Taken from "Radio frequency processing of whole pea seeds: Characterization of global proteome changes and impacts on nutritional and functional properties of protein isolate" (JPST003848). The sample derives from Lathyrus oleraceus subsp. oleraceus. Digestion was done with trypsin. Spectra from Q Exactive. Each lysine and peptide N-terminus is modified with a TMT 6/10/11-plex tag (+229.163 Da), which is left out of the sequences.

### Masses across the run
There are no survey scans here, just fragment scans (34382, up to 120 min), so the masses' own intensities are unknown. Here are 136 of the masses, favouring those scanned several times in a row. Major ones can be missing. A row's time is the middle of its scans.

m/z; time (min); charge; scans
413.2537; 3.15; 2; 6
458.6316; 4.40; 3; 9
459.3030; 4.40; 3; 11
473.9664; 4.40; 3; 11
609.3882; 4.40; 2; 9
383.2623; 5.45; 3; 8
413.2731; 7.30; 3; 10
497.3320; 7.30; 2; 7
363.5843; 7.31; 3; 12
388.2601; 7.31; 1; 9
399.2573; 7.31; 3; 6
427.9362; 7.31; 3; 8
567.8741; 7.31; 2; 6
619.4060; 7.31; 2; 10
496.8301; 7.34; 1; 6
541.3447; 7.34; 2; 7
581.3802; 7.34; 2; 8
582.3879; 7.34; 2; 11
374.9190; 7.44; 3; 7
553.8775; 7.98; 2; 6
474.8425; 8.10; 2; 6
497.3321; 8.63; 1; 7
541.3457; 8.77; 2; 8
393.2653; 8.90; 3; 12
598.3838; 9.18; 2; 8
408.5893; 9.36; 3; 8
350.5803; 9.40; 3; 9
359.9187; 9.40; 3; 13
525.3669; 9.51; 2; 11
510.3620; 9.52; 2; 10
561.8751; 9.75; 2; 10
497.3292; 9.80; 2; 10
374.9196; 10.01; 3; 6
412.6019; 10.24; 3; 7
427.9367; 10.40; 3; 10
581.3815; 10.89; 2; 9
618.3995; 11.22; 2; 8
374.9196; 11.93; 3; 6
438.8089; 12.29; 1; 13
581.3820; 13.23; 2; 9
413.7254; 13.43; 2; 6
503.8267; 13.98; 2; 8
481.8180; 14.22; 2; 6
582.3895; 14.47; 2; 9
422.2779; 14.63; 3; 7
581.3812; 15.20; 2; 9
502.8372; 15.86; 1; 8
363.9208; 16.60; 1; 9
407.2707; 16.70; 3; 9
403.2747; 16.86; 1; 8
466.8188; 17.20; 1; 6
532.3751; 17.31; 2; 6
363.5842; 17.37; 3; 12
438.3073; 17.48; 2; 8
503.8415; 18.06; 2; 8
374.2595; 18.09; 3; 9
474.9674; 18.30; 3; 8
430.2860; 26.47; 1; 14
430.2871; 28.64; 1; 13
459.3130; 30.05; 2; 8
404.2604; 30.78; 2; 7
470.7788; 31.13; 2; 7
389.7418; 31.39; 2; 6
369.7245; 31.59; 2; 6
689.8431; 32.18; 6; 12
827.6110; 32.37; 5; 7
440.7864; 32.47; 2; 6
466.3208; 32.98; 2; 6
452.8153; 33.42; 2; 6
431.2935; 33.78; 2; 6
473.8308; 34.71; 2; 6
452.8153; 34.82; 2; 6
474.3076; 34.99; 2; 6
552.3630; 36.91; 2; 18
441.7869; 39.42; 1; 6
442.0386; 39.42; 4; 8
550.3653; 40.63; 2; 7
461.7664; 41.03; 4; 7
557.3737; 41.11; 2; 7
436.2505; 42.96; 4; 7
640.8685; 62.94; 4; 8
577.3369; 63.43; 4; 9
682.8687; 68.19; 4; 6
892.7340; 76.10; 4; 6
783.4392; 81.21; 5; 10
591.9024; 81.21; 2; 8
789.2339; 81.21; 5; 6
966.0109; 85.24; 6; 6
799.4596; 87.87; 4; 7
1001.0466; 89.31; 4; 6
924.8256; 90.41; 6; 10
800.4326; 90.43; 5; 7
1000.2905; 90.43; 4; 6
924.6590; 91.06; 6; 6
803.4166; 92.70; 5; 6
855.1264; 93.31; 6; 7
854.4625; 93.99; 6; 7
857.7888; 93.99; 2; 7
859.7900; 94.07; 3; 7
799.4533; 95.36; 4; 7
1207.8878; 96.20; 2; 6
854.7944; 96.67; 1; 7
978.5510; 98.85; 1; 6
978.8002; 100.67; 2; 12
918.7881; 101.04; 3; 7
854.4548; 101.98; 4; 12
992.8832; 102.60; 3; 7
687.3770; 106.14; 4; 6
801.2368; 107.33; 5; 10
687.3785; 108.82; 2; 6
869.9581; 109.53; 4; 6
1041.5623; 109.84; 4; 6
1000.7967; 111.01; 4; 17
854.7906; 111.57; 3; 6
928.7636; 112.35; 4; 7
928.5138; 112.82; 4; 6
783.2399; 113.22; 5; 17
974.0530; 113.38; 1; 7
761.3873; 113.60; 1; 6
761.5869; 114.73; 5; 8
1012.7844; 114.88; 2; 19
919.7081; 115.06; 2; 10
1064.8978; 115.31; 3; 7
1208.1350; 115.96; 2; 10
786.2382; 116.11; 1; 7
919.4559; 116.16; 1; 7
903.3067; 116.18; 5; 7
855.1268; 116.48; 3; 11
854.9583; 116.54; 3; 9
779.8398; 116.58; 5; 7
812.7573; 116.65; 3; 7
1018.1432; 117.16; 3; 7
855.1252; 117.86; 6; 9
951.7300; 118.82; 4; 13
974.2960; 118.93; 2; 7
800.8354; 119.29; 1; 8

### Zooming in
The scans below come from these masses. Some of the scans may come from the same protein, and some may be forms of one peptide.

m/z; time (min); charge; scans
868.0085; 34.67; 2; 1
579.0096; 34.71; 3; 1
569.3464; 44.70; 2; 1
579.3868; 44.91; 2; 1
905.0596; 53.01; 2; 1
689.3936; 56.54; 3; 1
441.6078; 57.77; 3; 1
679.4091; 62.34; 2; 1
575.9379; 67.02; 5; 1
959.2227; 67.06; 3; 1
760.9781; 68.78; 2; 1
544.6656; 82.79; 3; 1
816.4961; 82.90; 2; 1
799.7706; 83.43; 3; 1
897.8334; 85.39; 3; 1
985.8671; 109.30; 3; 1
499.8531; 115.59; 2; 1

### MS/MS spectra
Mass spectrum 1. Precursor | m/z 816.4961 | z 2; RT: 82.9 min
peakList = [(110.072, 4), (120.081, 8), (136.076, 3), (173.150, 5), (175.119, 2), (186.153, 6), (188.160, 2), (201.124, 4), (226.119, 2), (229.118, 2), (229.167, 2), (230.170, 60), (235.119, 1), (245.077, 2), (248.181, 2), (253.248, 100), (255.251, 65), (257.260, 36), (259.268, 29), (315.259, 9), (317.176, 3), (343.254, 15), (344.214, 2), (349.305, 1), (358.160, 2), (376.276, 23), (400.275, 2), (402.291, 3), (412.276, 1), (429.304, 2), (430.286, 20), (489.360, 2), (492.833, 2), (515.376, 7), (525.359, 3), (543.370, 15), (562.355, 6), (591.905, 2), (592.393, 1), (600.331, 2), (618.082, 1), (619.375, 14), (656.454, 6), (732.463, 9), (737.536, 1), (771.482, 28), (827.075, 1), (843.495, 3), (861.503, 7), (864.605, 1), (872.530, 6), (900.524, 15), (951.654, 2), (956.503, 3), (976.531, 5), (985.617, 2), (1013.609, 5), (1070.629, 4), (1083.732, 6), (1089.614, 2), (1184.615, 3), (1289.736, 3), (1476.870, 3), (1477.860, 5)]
Candidates, best first:
1) LSLLDEIGWK	high, 99%
Source protein: tripeptidyl-peptidase II (KIW84_012936, A0A9D5BIU3)
Peak assignments: cleaved tag at 230.17, a1+ at 315.26, b1+ at 343.25, int(LDE) at 358.16, y1+ at 376.28, a2+ at 402.29, b2-H2O+ at 412.28, b2+ at 430.29, a3+ at 515.38, b3-H2O+ at 525.36, b3+ at 543.37, y2+ at 562.36, y3+ at 619.38, b4+ at 656.45, y4+ at 732.46, b5+ at 771.48, y5-H2O+ at 843.50, y5+ at 861.50, a6+ at 872.53, b6+ at 900.52, y6+ at 976.53, a7+ at 985.62, b7+ at 1013.61, b8+ at 1070.63, y7+ at 1089.61, y9+ at 1289.74

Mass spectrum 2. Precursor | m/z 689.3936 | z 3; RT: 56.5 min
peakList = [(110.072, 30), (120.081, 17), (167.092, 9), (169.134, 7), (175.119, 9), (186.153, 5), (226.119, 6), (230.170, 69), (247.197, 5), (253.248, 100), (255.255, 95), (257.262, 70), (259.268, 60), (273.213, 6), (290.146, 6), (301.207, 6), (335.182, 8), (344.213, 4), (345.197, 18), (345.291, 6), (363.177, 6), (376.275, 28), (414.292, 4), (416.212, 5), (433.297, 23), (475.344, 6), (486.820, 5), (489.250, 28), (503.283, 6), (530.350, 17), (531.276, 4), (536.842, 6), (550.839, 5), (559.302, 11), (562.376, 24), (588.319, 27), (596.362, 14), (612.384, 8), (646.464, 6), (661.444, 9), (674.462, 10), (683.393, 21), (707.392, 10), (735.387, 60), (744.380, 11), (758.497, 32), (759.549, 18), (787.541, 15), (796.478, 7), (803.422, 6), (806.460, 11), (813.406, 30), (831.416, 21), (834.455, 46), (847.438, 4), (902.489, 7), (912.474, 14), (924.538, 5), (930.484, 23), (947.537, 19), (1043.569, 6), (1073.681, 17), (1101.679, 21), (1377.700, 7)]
Candidates, best first:
1) NSQQGSVLVGAISYGK	high, 99%
Source protein: tripeptidyl-peptidase II (KIW84_012936, A0A9D5BIU3)
Peak assignments: cleaved tag at 230.17, b1+ at 344.21, y1+ at 376.28, y2+ at 433.30, b3+ at 559.30, y3+ at 596.36, y4+ at 683.39, b5+ at 744.38, y5+ at 796.48, a6+ at 803.42, b6-H2O+ at 813.41, b6+ at 831.42, a7+ at 902.49, b7-H2O+ at 912.47, y7+ at 924.54, b7+ at 930.48, b8+ at 1043.57

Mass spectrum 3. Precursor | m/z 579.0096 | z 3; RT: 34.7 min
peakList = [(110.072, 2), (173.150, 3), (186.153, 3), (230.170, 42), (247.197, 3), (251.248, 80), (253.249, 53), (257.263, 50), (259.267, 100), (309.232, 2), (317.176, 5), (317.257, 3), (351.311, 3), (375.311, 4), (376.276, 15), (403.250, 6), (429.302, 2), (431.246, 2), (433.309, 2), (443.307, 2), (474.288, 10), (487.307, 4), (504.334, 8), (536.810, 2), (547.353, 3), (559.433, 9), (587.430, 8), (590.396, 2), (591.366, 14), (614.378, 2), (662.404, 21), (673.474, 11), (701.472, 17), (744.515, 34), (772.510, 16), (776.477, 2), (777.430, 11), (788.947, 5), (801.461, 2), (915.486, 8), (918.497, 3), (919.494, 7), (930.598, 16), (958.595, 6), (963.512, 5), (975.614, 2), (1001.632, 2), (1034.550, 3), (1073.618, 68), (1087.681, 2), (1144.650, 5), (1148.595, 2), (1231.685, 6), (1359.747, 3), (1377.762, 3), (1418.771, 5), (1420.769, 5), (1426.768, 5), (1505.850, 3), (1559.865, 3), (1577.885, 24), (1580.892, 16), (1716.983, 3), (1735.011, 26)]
Candidates, best first:
1) KNAWDASQK	high, 99%
Source protein: Uncharacterized protein (KIW84_040763, A0A9D5AKI1)
Peak assignments: cleaved tag at 230.17, y1+ at 376.28, y2-NH3+ at 487.31, y2+ at 504.33, a1+ at 559.43, b1+ at 587.43, y3+ at 591.37, y4+ at 662.40, a2+ at 673.47, b2+ at 701.47, a3+ at 744.52, b3+ at 772.51, y5+ at 777.43, a4+ at 930.60, b4+ at 958.60, y6+ at 963.51, y7+ at 1034.55, b5+ at 1073.62, b6+ at 1144.65, y8+ at 1148.60, b7+ at 1231.69, b8+ at 1359.75, precursor+ at 1735.01

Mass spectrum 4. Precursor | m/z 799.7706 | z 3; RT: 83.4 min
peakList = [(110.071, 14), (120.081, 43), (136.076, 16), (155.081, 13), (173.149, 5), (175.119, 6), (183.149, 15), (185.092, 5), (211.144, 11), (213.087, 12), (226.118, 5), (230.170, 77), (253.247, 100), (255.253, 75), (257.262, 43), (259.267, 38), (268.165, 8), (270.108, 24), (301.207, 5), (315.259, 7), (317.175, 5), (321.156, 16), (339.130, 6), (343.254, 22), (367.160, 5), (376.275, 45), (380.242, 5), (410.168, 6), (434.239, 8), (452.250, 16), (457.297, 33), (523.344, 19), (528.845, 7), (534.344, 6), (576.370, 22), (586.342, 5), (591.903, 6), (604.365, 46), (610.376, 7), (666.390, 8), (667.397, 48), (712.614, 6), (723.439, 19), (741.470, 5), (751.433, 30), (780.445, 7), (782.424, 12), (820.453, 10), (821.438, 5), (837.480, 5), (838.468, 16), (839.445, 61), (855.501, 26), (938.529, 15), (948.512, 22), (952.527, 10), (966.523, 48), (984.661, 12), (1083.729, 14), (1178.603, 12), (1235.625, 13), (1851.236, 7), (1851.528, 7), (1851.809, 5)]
Candidates, best first:
1) LNFFSQPDGPLIGN[Deamidated]GSFK	high, 99%
Source protein: tripeptidyl-peptidase II (KIW84_012936, A0A9D5BIU3)
Peak assignments: immonium F at 120.08, int(GP) at 155.08, int(PL-CO) at 183.15, int(PD-CO) at 185.09, int(PL) at 211.14, int(PD) at 213.09, int(QP) at 226.12, cleaved tag at 230.17, int(GPL) at 268.17, int(PDG) at 270.11, a1+ at 315.26, b1+ at 343.25, int(PDGP) at 367.16, y1+ at 376.28, b2+ at 457.30, y2+ at 523.34, a3+ at 576.37, b3+ at 604.37, y3+ at 610.38, y4+ at 667.40, a4+ at 723.44, b4+ at 751.43, y5+ at 782.42, b5-H2O+ at 820.45, b5-NH3+ at 821.44, b5+ at 838.47, y6+ at 839.45, a6+ at 938.53, b6-H2O+ at 948.51, y7+ at 952.53, b6+ at 966.52, b8+ at 1178.60, b9+ at 1235.63

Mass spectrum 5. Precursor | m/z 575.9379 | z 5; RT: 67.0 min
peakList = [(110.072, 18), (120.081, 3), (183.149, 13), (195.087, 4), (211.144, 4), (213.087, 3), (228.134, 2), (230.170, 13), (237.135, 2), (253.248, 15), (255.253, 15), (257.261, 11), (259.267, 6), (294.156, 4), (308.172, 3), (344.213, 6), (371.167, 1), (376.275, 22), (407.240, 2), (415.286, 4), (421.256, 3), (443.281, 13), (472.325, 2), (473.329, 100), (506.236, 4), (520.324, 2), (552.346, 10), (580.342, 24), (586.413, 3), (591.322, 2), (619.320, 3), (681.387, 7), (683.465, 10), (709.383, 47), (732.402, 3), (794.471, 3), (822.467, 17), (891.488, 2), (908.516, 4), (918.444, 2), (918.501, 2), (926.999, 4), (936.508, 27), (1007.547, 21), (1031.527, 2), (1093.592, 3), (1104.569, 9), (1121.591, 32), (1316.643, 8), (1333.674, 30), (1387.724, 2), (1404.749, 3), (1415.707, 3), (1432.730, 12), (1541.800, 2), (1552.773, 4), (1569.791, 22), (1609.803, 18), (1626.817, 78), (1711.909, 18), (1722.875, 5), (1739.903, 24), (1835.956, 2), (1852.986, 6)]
Candidates, best first:
1) NVHELNANPDVHGILVQLPLPK	high, 99%
Source protein: 5,10-methylenetetrahydrofolate dehydrogenase-5,10-methenyltetrahydrofolate cyclohydrolase (Q9ZTV0)
Peak assignments: immonium H at 110.07, int(LP-CO) at 183.15, int(HG) at 195.09, int(LP) at 211.14, int(PD) at 213.09, int(LN) at 228.13, cleaved tag at 230.17, int(VH) at 237.14, int(VHG) at 294.16, int(HGI) at 308.17, b1+ at 344.21, y1+ at 376.28, int(VHGI) at 407.24, a2+ at 415.29, int(HGIL) at 421.26, b2+ at 443.28, y2+ at 473.33, int(PDVHG) at 506.24, a3+ at 552.35, b3+ at 580.34, y3+ at 586.41, int(PDVHGI) at 619.32, a4+ at 681.39, y4+ at 683.47, b4+ at 709.38, a5+ at 794.47, b5+ at 822.47, a6+ at 908.52, b6-H2O+ at 918.50, b15++ at 927.00, b6+ at 936.51, b7+ at 1007.55, a8+ at 1093.59, b8-NH3+ at 1104.57, b8+ at 1121.59, b10-NH3+ at 1316.64, b10+ at 1333.67, a11+ at 1404.75, b11-NH3+ at 1415.71, b11+ at 1432.73, a12+ at 1541.80, b12-NH3+ at 1552.77, b12+ at 1569.79, b13-NH3+ at 1609.80, b13+ at 1626.82, a14+ at 1711.91, b14-NH3+ at 1722.88, b14+ at 1739.90, b15-NH3+ at 1835.96, b15+ at 1852.99

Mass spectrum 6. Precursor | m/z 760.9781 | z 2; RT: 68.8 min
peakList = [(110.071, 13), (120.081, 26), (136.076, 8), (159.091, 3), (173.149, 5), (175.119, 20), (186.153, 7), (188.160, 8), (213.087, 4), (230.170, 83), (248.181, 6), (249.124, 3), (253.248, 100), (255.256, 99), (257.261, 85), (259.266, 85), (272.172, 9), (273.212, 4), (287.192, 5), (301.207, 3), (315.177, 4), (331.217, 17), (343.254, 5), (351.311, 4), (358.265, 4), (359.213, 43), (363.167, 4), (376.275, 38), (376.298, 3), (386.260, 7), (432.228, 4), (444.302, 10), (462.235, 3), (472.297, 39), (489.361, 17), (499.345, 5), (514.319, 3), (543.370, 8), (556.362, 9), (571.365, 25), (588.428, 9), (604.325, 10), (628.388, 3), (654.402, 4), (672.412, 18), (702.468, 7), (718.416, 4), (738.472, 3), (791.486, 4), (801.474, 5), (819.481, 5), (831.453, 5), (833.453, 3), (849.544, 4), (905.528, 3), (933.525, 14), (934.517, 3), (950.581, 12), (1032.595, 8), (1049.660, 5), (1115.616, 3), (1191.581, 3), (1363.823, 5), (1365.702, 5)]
Candidates, best first:
1) ELVTFNVLK	high, 99%
Source protein: alpha-L-fucosidase (KIW84_057770, A0A9D4X6V1)
Peak assignments: immonium F at 120.08, cleaved tag at 230.17, a1+ at 331.22, y1-H2O+ at 358.27, b1+ at 359.21, int(TFN) at 363.17, y1+ at 376.28, a2+ at 444.30, int(VTFN) at 462.24, b2+ at 472.30, y2+ at 489.36, a3+ at 543.37, b3+ at 571.37, y3+ at 588.43, b4-H2O+ at 654.40, b4+ at 672.41, y4+ at 702.47, a5+ at 791.49, b5-H2O+ at 801.47, b5+ at 819.48, y5+ at 849.54, a6+ at 905.53, b6+ at 933.53, y6+ at 950.58, b7+ at 1032.60, y7+ at 1049.66

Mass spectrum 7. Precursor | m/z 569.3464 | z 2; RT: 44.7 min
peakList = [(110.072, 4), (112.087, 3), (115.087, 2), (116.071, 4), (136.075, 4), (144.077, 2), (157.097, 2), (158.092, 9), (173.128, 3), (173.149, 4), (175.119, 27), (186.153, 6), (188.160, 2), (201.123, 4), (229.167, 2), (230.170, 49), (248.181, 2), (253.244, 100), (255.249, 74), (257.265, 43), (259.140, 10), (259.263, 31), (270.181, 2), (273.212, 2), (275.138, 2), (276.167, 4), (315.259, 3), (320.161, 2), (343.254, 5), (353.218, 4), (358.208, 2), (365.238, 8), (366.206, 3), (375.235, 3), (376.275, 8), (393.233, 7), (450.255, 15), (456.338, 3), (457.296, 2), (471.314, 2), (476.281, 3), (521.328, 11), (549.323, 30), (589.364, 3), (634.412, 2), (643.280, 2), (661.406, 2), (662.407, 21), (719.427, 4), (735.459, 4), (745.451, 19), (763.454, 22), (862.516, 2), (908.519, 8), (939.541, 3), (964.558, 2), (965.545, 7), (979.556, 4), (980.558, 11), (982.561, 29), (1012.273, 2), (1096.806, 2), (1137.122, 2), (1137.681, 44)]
Candidates, best first:
1) YGVLTVTR	high, 99%
Source protein: tripeptidyl-peptidase II (KIW84_012936, A0A9D5BIU3)
Peak assignments: immonium R-NH3 at 112.09, immonium Y at 136.08, y1-NH3+ at 158.09, y1+ at 175.12, cleaved tag at 230.17, y2-NH3+ at 259.14, int(GVL) at 270.18, y2+ at 276.17, y3-NH3+ at 358.21, a1+ at 365.24, y3+ at 375.24, b1+ at 393.23, b2+ at 450.26, y4+ at 476.28, a3+ at 521.33, b3+ at 549.32, y5+ at 589.36, a4+ at 634.41, b4+ at 662.41, a5+ at 735.46, y7+ at 745.45, b5+ at 763.45, b6+ at 862.52, precursor+ at 1137.68

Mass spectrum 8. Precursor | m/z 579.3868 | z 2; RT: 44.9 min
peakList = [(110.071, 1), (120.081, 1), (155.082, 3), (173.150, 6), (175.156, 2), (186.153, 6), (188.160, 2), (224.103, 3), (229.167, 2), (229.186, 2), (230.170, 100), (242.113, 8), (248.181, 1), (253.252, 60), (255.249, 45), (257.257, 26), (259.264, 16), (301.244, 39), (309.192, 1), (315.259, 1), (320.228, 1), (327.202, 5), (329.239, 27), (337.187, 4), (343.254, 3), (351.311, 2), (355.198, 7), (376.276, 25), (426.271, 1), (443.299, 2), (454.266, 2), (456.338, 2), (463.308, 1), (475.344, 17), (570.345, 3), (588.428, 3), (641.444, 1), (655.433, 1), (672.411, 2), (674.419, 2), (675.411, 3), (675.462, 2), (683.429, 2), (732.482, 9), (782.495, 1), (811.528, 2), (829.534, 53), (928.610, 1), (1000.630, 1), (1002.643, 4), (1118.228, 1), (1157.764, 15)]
Candidates, best first:
1) VPGSIVK	high, 99%
Source protein: Protein RETICULATA-RELATED 4 (KIW84_074924, A0A9D5A168)
Peak assignments: int(PGS-H2O) at 224.10, cleaved tag at 230.17, int(PGS) at 242.11, a1+ at 301.24, b1+ at 329.24, int(PGSI) at 355.20, y1+ at 376.28, int(PGSIV) at 454.27, y2+ at 475.34, b4+ at 570.35, y3+ at 588.43, a5+ at 655.43, y4+ at 675.46, b5+ at 683.43, y5+ at 732.48, b6+ at 782.50, y6-H2O+ at 811.53, y6+ at 829.53, precursor+ at 1157.76

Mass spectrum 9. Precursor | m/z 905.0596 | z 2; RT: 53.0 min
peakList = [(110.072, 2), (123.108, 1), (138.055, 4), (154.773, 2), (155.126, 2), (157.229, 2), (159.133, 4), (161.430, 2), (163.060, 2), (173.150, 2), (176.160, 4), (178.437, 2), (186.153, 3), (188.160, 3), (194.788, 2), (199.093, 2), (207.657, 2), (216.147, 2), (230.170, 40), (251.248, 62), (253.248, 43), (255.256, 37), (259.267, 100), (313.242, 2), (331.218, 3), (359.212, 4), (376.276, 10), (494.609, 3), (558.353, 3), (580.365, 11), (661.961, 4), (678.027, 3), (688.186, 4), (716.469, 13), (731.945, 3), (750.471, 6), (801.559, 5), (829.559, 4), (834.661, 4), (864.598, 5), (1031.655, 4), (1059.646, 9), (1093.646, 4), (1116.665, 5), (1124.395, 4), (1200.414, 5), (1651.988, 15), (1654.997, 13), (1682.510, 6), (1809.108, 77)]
Candidates, best first:
1) EKLTEGLGFK	fairly high, 90%
Source protein: Uncharacterized protein (KIW84_040763, A0A9D5AKI1)
Peak assignments: cleaved tag at 230.17, a1+ at 331.22, b1+ at 359.21, y1+ at 376.28, y3+ at 580.37, b2+ at 716.47, y5+ at 750.47, a3+ at 801.56, b3+ at 829.56, a5+ at 1031.66, b5+ at 1059.65, y8+ at 1093.65, b6+ at 1116.67, precursor+ at 1809.11

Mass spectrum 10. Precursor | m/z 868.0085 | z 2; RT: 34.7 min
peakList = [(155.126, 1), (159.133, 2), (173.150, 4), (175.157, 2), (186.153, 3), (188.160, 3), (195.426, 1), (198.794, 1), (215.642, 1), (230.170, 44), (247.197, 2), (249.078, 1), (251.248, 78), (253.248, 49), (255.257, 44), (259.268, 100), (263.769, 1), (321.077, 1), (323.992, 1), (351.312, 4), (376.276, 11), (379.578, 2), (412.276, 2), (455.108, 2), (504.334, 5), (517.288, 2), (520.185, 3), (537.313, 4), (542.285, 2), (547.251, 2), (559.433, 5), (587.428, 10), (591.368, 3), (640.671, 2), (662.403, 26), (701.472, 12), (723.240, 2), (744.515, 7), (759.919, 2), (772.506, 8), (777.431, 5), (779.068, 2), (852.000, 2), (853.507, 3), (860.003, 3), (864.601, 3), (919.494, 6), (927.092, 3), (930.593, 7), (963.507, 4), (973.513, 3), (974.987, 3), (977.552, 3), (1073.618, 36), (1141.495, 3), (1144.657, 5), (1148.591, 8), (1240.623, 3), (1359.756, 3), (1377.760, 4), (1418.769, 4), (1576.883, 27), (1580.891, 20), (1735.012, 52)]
The same neutral mass as scan 3, at another charge and at about the same time. Recurring here: scan 3's b8+, y1+, y2+, y3+, y4+, y5+, y6+ and y8+.
Candidates, best first:
1) KNAWDASQK	high, 99%
Source protein: Uncharacterized protein (KIW84_040763, A0A9D5AKI1)
Peak assignments: cleaved tag at 230.17, y1+ at 376.28, y2+ at 504.33, b5++ at 537.31, a1+ at 559.43, b1+ at 587.43, y3+ at 591.37, y4+ at 662.40, b2+ at 701.47, a3+ at 744.52, b3+ at 772.51, y5+ at 777.43, y6+ at 963.51, b5+ at 1073.62, b6+ at 1144.66, y8+ at 1148.59, b8+ at 1359.76, precursor+ at 1735.01

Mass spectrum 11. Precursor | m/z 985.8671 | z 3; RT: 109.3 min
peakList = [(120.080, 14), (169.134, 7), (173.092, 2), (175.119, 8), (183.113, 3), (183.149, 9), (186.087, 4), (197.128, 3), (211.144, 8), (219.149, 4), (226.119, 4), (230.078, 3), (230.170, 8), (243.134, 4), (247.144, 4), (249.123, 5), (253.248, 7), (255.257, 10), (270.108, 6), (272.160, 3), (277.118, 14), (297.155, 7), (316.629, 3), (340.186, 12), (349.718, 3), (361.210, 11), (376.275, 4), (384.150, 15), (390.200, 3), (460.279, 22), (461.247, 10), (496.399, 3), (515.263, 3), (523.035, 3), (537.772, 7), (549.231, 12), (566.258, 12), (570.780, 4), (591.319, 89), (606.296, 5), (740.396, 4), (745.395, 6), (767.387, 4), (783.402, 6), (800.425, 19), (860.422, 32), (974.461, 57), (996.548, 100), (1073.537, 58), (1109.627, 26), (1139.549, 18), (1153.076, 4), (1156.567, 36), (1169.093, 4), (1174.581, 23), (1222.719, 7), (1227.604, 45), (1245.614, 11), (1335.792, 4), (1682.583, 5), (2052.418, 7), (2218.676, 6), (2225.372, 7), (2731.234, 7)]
Candidates, best first:
1) MVMPGDNVTAVFELILPVPLETGQR	high, 99%
Source protein: Elongation factor Tu (KIW84_032255, A0A9D4XX16)
Peak assignments: immonium F at 120.08, int(PV-CO) at 169.13, int(TA) at 173.09, y1+ at 175.12, int(LP-CO) at 183.15, int(GQ) at 186.09, int(PV) at 197.13, int(LP) at 211.14, int(VF-CO) at 219.15, int(DN) at 230.08, cleaved tag at 230.17, int(EL) at 243.13, int(VF) at 247.14, int(FE-CO) at 249.12, int(PGD) at 270.11, int(VTA) at 272.16, int(FE) at 277.12, int(PLE) at 340.19, b1+ at 361.21, int(PGDN) at 384.15, int(FEL) at 390.20, b2+ at 460.28, y4+ at 461.25, b3+ at 591.32, b5+ at 745.40, y7-NH3+ at 783.40, y7+ at 800.43, b6+ at 860.42, b7+ at 974.46, y9+ at 996.55, b8+ at 1073.54, y10+ at 1109.63, b9-H2O+ at 1156.57, b9+ at 1174.58, y11+ at 1222.72, b10-H2O+ at 1227.60, b10+ at 1245.61, y12+ at 1335.79

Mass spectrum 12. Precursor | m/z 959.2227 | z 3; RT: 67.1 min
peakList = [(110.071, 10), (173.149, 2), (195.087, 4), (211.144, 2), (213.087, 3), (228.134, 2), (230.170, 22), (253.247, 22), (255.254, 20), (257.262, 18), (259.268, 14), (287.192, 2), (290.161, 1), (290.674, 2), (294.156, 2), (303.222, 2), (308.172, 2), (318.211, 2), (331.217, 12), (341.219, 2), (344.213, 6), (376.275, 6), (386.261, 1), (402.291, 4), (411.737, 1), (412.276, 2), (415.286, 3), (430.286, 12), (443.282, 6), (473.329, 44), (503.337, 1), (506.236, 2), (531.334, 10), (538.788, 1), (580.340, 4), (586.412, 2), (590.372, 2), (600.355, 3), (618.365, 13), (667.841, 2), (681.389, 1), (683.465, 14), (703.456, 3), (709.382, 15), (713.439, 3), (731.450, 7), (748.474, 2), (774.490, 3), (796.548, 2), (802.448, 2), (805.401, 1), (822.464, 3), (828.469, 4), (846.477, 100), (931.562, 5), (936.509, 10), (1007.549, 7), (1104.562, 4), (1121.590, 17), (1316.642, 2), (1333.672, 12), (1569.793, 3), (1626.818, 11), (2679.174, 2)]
The same neutral mass as scan 5, at another charge and at about the same time. Recurring here: that scan's b8+, b10+, b12+, b13+, y1+, y2+, y3+ and y4+.
Candidates, best first:
1) NVHELNANPDVHGILVQLPLPK	high, 99%
Source protein: 5,10-methylenetetrahydrofolate dehydrogenase-5,10-methenyltetrahydrofolate cyclohydrolase (Q9ZTV0)
Peak assignments: immonium H at 110.07, cleaved tag at 230.17, b3++ at 290.67, int(VHG) at 294.16, int(HGI) at 308.17, int(LVQ) at 341.22, b1+ at 344.21, y1+ at 376.28, b5++ at 411.74, a2+ at 415.29, b2+ at 443.28, y2+ at 473.33, int(PDVHG) at 506.24, b3+ at 580.34, y3+ at 586.41, a4+ at 681.39, y4+ at 683.47, b4+ at 709.38, y5+ at 796.55, b13-NH3++ at 805.40, b5+ at 822.46, b6+ at 936.51, b7+ at 1007.55, b8-NH3+ at 1104.56, b8+ at 1121.59, b10-NH3+ at 1316.64, b10+ at 1333.67, b12+ at 1569.79, b13+ at 1626.82

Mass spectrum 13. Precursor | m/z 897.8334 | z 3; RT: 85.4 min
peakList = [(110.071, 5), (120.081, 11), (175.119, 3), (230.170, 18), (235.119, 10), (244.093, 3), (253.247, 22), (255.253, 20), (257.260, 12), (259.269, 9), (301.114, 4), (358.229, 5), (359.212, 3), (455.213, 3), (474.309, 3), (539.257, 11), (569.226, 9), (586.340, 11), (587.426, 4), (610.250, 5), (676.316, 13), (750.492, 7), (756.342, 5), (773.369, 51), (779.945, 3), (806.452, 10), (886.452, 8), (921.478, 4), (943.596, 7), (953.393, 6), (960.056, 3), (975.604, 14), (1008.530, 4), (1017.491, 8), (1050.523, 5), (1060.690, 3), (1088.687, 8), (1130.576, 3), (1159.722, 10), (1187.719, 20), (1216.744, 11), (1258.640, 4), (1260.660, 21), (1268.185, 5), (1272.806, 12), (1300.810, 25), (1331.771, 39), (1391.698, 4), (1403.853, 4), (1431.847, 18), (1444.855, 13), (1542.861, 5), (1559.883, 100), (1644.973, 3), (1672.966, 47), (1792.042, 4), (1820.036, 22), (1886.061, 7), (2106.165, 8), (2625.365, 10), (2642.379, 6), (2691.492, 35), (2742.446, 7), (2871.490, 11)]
Candidates, best first:
1) QLDKPFLMPIEDVFSIQGR	high, 99%
Source protein: Elongation factor Tu (KIW84_032255, A0A9D4XX16)
Peak assignments: immonium F at 120.08, y1+ at 175.12, cleaved tag at 230.17, b1+ at 358.23, int(PIED) at 455.21, b3+ at 586.34, y7+ at 806.45, y8+ at 921.48, b4+ at 943.60, y9+ at 1050.52, a6+ at 1159.72, b6+ at 1187.72, y11+ at 1260.66, a7+ at 1272.81, b7+ at 1300.81, y12+ at 1391.70, a8+ at 1403.85, b8+ at 1431.85, b12+ at 1886.06, y16+ at 2106.17, precursor+ at 2691.49

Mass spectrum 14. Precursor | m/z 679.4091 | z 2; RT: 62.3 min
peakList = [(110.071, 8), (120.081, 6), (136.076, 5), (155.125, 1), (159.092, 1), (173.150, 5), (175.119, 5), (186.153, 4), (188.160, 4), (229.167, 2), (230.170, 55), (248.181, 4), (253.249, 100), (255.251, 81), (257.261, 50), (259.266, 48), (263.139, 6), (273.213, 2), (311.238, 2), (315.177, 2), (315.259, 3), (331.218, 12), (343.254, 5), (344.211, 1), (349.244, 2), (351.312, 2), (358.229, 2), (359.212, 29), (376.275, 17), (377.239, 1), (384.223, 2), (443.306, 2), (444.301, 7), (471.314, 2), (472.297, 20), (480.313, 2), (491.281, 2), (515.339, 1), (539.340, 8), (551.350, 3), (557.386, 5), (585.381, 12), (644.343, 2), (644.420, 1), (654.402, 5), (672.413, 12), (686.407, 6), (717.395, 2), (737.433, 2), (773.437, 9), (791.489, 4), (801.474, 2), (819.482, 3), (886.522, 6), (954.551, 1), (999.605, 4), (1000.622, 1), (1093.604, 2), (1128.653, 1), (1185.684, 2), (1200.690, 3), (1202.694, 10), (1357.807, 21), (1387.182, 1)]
Candidates, best first:
1) ELLSFYK	high, 99%
Source protein: Elongation factor Tu (KIW84_032255, A0A9D4XX16)
Peak assignments: immonium F at 120.08, immonium Y at 136.08, cleaved tag at 230.17, a1+ at 331.22, b1+ at 359.21, y1+ at 376.28, a2+ at 444.30, b2+ at 472.30, y2+ at 539.34, a3+ at 557.39, b3+ at 585.38, a4+ at 644.42, b4-H2O+ at 654.40, b4+ at 672.41, y3+ at 686.41, y4+ at 773.44, a5+ at 791.49, b5-H2O+ at 801.47, b5+ at 819.48, y5+ at 886.52, y6+ at 999.61, precursor+ at 1357.81

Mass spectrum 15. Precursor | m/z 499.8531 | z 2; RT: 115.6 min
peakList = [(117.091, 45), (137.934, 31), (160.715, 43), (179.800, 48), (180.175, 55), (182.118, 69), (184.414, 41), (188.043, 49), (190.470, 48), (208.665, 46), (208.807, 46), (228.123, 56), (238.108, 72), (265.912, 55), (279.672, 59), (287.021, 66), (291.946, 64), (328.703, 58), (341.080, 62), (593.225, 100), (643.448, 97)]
Candidates, best first: not identified

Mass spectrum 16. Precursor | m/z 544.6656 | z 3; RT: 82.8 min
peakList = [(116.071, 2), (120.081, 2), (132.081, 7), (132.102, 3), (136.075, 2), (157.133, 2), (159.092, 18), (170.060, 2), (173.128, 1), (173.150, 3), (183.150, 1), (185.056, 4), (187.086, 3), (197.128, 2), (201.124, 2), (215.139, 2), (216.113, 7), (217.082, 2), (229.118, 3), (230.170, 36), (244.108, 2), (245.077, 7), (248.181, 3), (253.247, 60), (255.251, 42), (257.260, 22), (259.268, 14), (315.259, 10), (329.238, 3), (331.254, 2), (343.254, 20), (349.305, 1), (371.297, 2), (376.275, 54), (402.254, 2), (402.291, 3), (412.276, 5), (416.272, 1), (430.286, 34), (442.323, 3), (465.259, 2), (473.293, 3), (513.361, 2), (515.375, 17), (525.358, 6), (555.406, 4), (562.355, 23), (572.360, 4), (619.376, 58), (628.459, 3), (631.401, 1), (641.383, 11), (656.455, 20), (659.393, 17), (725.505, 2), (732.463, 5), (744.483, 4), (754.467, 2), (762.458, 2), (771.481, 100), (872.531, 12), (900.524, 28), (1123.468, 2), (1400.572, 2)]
Same neutral mass as scan 1, in a different charge state and at about the same time. Shared peaks include scan 1's b2+, b4+, b5+, b6+, y1+, y2+, y3+ and y4+.
Candidates, best first:
1) LSLLDEIGWK	high, 99%
Source protein: tripeptidyl-peptidase II (KIW84_012936, A0A9D5BIU3)
Peak assignments: immonium W at 159.09, int(SL-CO) at 173.13, int(SL) at 201.12, int(GW-CO) at 216.11, int(DE-CO) at 217.08, int(LD) at 229.12, cleaved tag at 230.17, int(GW) at 244.11, int(DE) at 245.08, a1+ at 315.26, b1+ at 343.25, y1+ at 376.28, a2+ at 402.29, b2-H2O+ at 412.28, b2+ at 430.29, a3+ at 515.38, b3-H2O+ at 525.36, y2+ at 562.36, y3+ at 619.38, a4+ at 628.46, b4+ at 656.46, y4+ at 732.46, b5+ at 771.48, a6+ at 872.53, b6+ at 900.52

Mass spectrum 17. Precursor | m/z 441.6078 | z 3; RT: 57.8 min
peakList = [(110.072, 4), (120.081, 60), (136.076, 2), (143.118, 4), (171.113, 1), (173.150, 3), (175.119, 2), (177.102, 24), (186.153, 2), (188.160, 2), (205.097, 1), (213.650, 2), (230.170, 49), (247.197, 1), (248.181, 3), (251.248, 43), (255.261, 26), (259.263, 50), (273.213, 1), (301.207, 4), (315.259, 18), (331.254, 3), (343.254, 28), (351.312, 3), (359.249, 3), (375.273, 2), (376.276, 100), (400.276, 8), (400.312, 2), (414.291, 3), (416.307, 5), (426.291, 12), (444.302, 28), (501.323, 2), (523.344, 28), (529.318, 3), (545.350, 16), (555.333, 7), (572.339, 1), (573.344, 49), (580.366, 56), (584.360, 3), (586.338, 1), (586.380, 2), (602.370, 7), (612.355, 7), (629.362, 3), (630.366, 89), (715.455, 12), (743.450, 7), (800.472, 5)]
Against scan 9, this peptide measures about 486.30 Da lighter. Recurring here: that scan's y1+ and y3+. Shifted by that mass: scan 9's b3+ to 343.25 (b1+ here), b5+ to 573.34 (b3+ here), b6+ to 630.37 (b4+ here).
Candidates, best first:
1) LTEGLGFK	high, 99%
Source protein: Uncharacterized protein (KIW84_040763, A0A9D5AKI1)
Peak assignments: immonium F at 120.08, int(GL-CO) at 143.12, int(GL) at 171.11, int(GF-CO) at 177.10, int(GF) at 205.10, cleaved tag at 230.17, a1+ at 315.26, b1+ at 343.25, y1-NH3+ at 359.25, y1+ at 376.28, a2+ at 416.31, b2-H2O+ at 426.29, b2+ at 444.30, y2+ at 523.34, a3+ at 545.35, b3-H2O+ at 555.33, b3+ at 573.34, y3+ at 580.37, a4+ at 602.37, b4-H2O+ at 612.36, b4+ at 630.37, a5+ at 715.46, b5+ at 743.45, b6+ at 800.47

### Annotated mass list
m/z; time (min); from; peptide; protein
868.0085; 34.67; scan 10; KNAWDASQK; Uncharacterized protein (A0A9D5AKI1)
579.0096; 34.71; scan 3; KNAWDASQK; Uncharacterized protein (A0A9D5AKI1)
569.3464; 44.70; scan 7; YGVLTVTR; tripeptidyl-peptidase II (A0A9D5BIU3)
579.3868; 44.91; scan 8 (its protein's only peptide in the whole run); VPGSIVK; Protein RETICULATA-RELATED 4 (A0A9D5A168) (rests on one peptide)
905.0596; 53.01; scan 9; EKLTEGLGFK; Uncharacterized protein (A0A9D5AKI1)
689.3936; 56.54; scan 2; NSQQGSVLVGAISYGK; tripeptidyl-peptidase II (A0A9D5BIU3)
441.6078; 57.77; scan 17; LTEGLGFK; Uncharacterized protein (A0A9D5AKI1)
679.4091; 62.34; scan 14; ELLSFYK; Elongation factor Tu (A0A9D4XX16)
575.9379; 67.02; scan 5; NVHELNANPDVHGILVQLPLPK; 5,10-methylenetetrahydrofolate dehydrogenase-5,10-methenyltetrahydrofolate cyclohydrolase (Q9ZTV0)
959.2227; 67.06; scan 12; NVHELNANPDVHGILVQLPLPK; 5,10-methylenetetrahydrofolate dehydrogenase-5,10-methenyltetrahydrofolate cyclohydrolase (Q9ZTV0)
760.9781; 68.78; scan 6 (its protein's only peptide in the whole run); ELVTFNVLK; alpha-L-fucosidase (A0A9D4X6V1) (rests on one peptide)
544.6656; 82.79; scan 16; LSLLDEIGWK; tripeptidyl-peptidase II (A0A9D5BIU3)
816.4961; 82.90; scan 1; LSLLDEIGWK; tripeptidyl-peptidase II (A0A9D5BIU3)
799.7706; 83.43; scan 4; LNFFSQPDGPLIGN[Deamidated]GSFK; tripeptidyl-peptidase II (A0A9D5BIU3)
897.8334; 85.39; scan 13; QLDKPFLMPIEDVFSIQGR; Elongation factor Tu (A0A9D4XX16)
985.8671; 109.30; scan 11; MVMPGDNVTAVFELILPVPLETGQR; Elongation factor Tu (A0A9D4XX16)
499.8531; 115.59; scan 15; unknown; -

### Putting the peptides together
- Scans 1, 2, 4, 7 and 16: 4 peptides of tripeptidyl-peptidase II (KIW84_012936, A0A9D5BIU3). These scans cover residues 988-1005, 1030-1045, 1267-1274 and 1308-1317 of its 1338 residues.
- Scans 3, 9, 10 and 17: 3 peptides of Uncharacterized protein (KIW84_040763, A0A9D5AKI1). These scans cover residues 73-82 and 133-141 of its 460 residues.
- Scans 11, 13 and 14: 3 peptides of Elongation factor Tu (KIW84_032255, A0A9D4XX16). These scans cover residues 213-219, 265-283 and 411-435 of its 455 residues.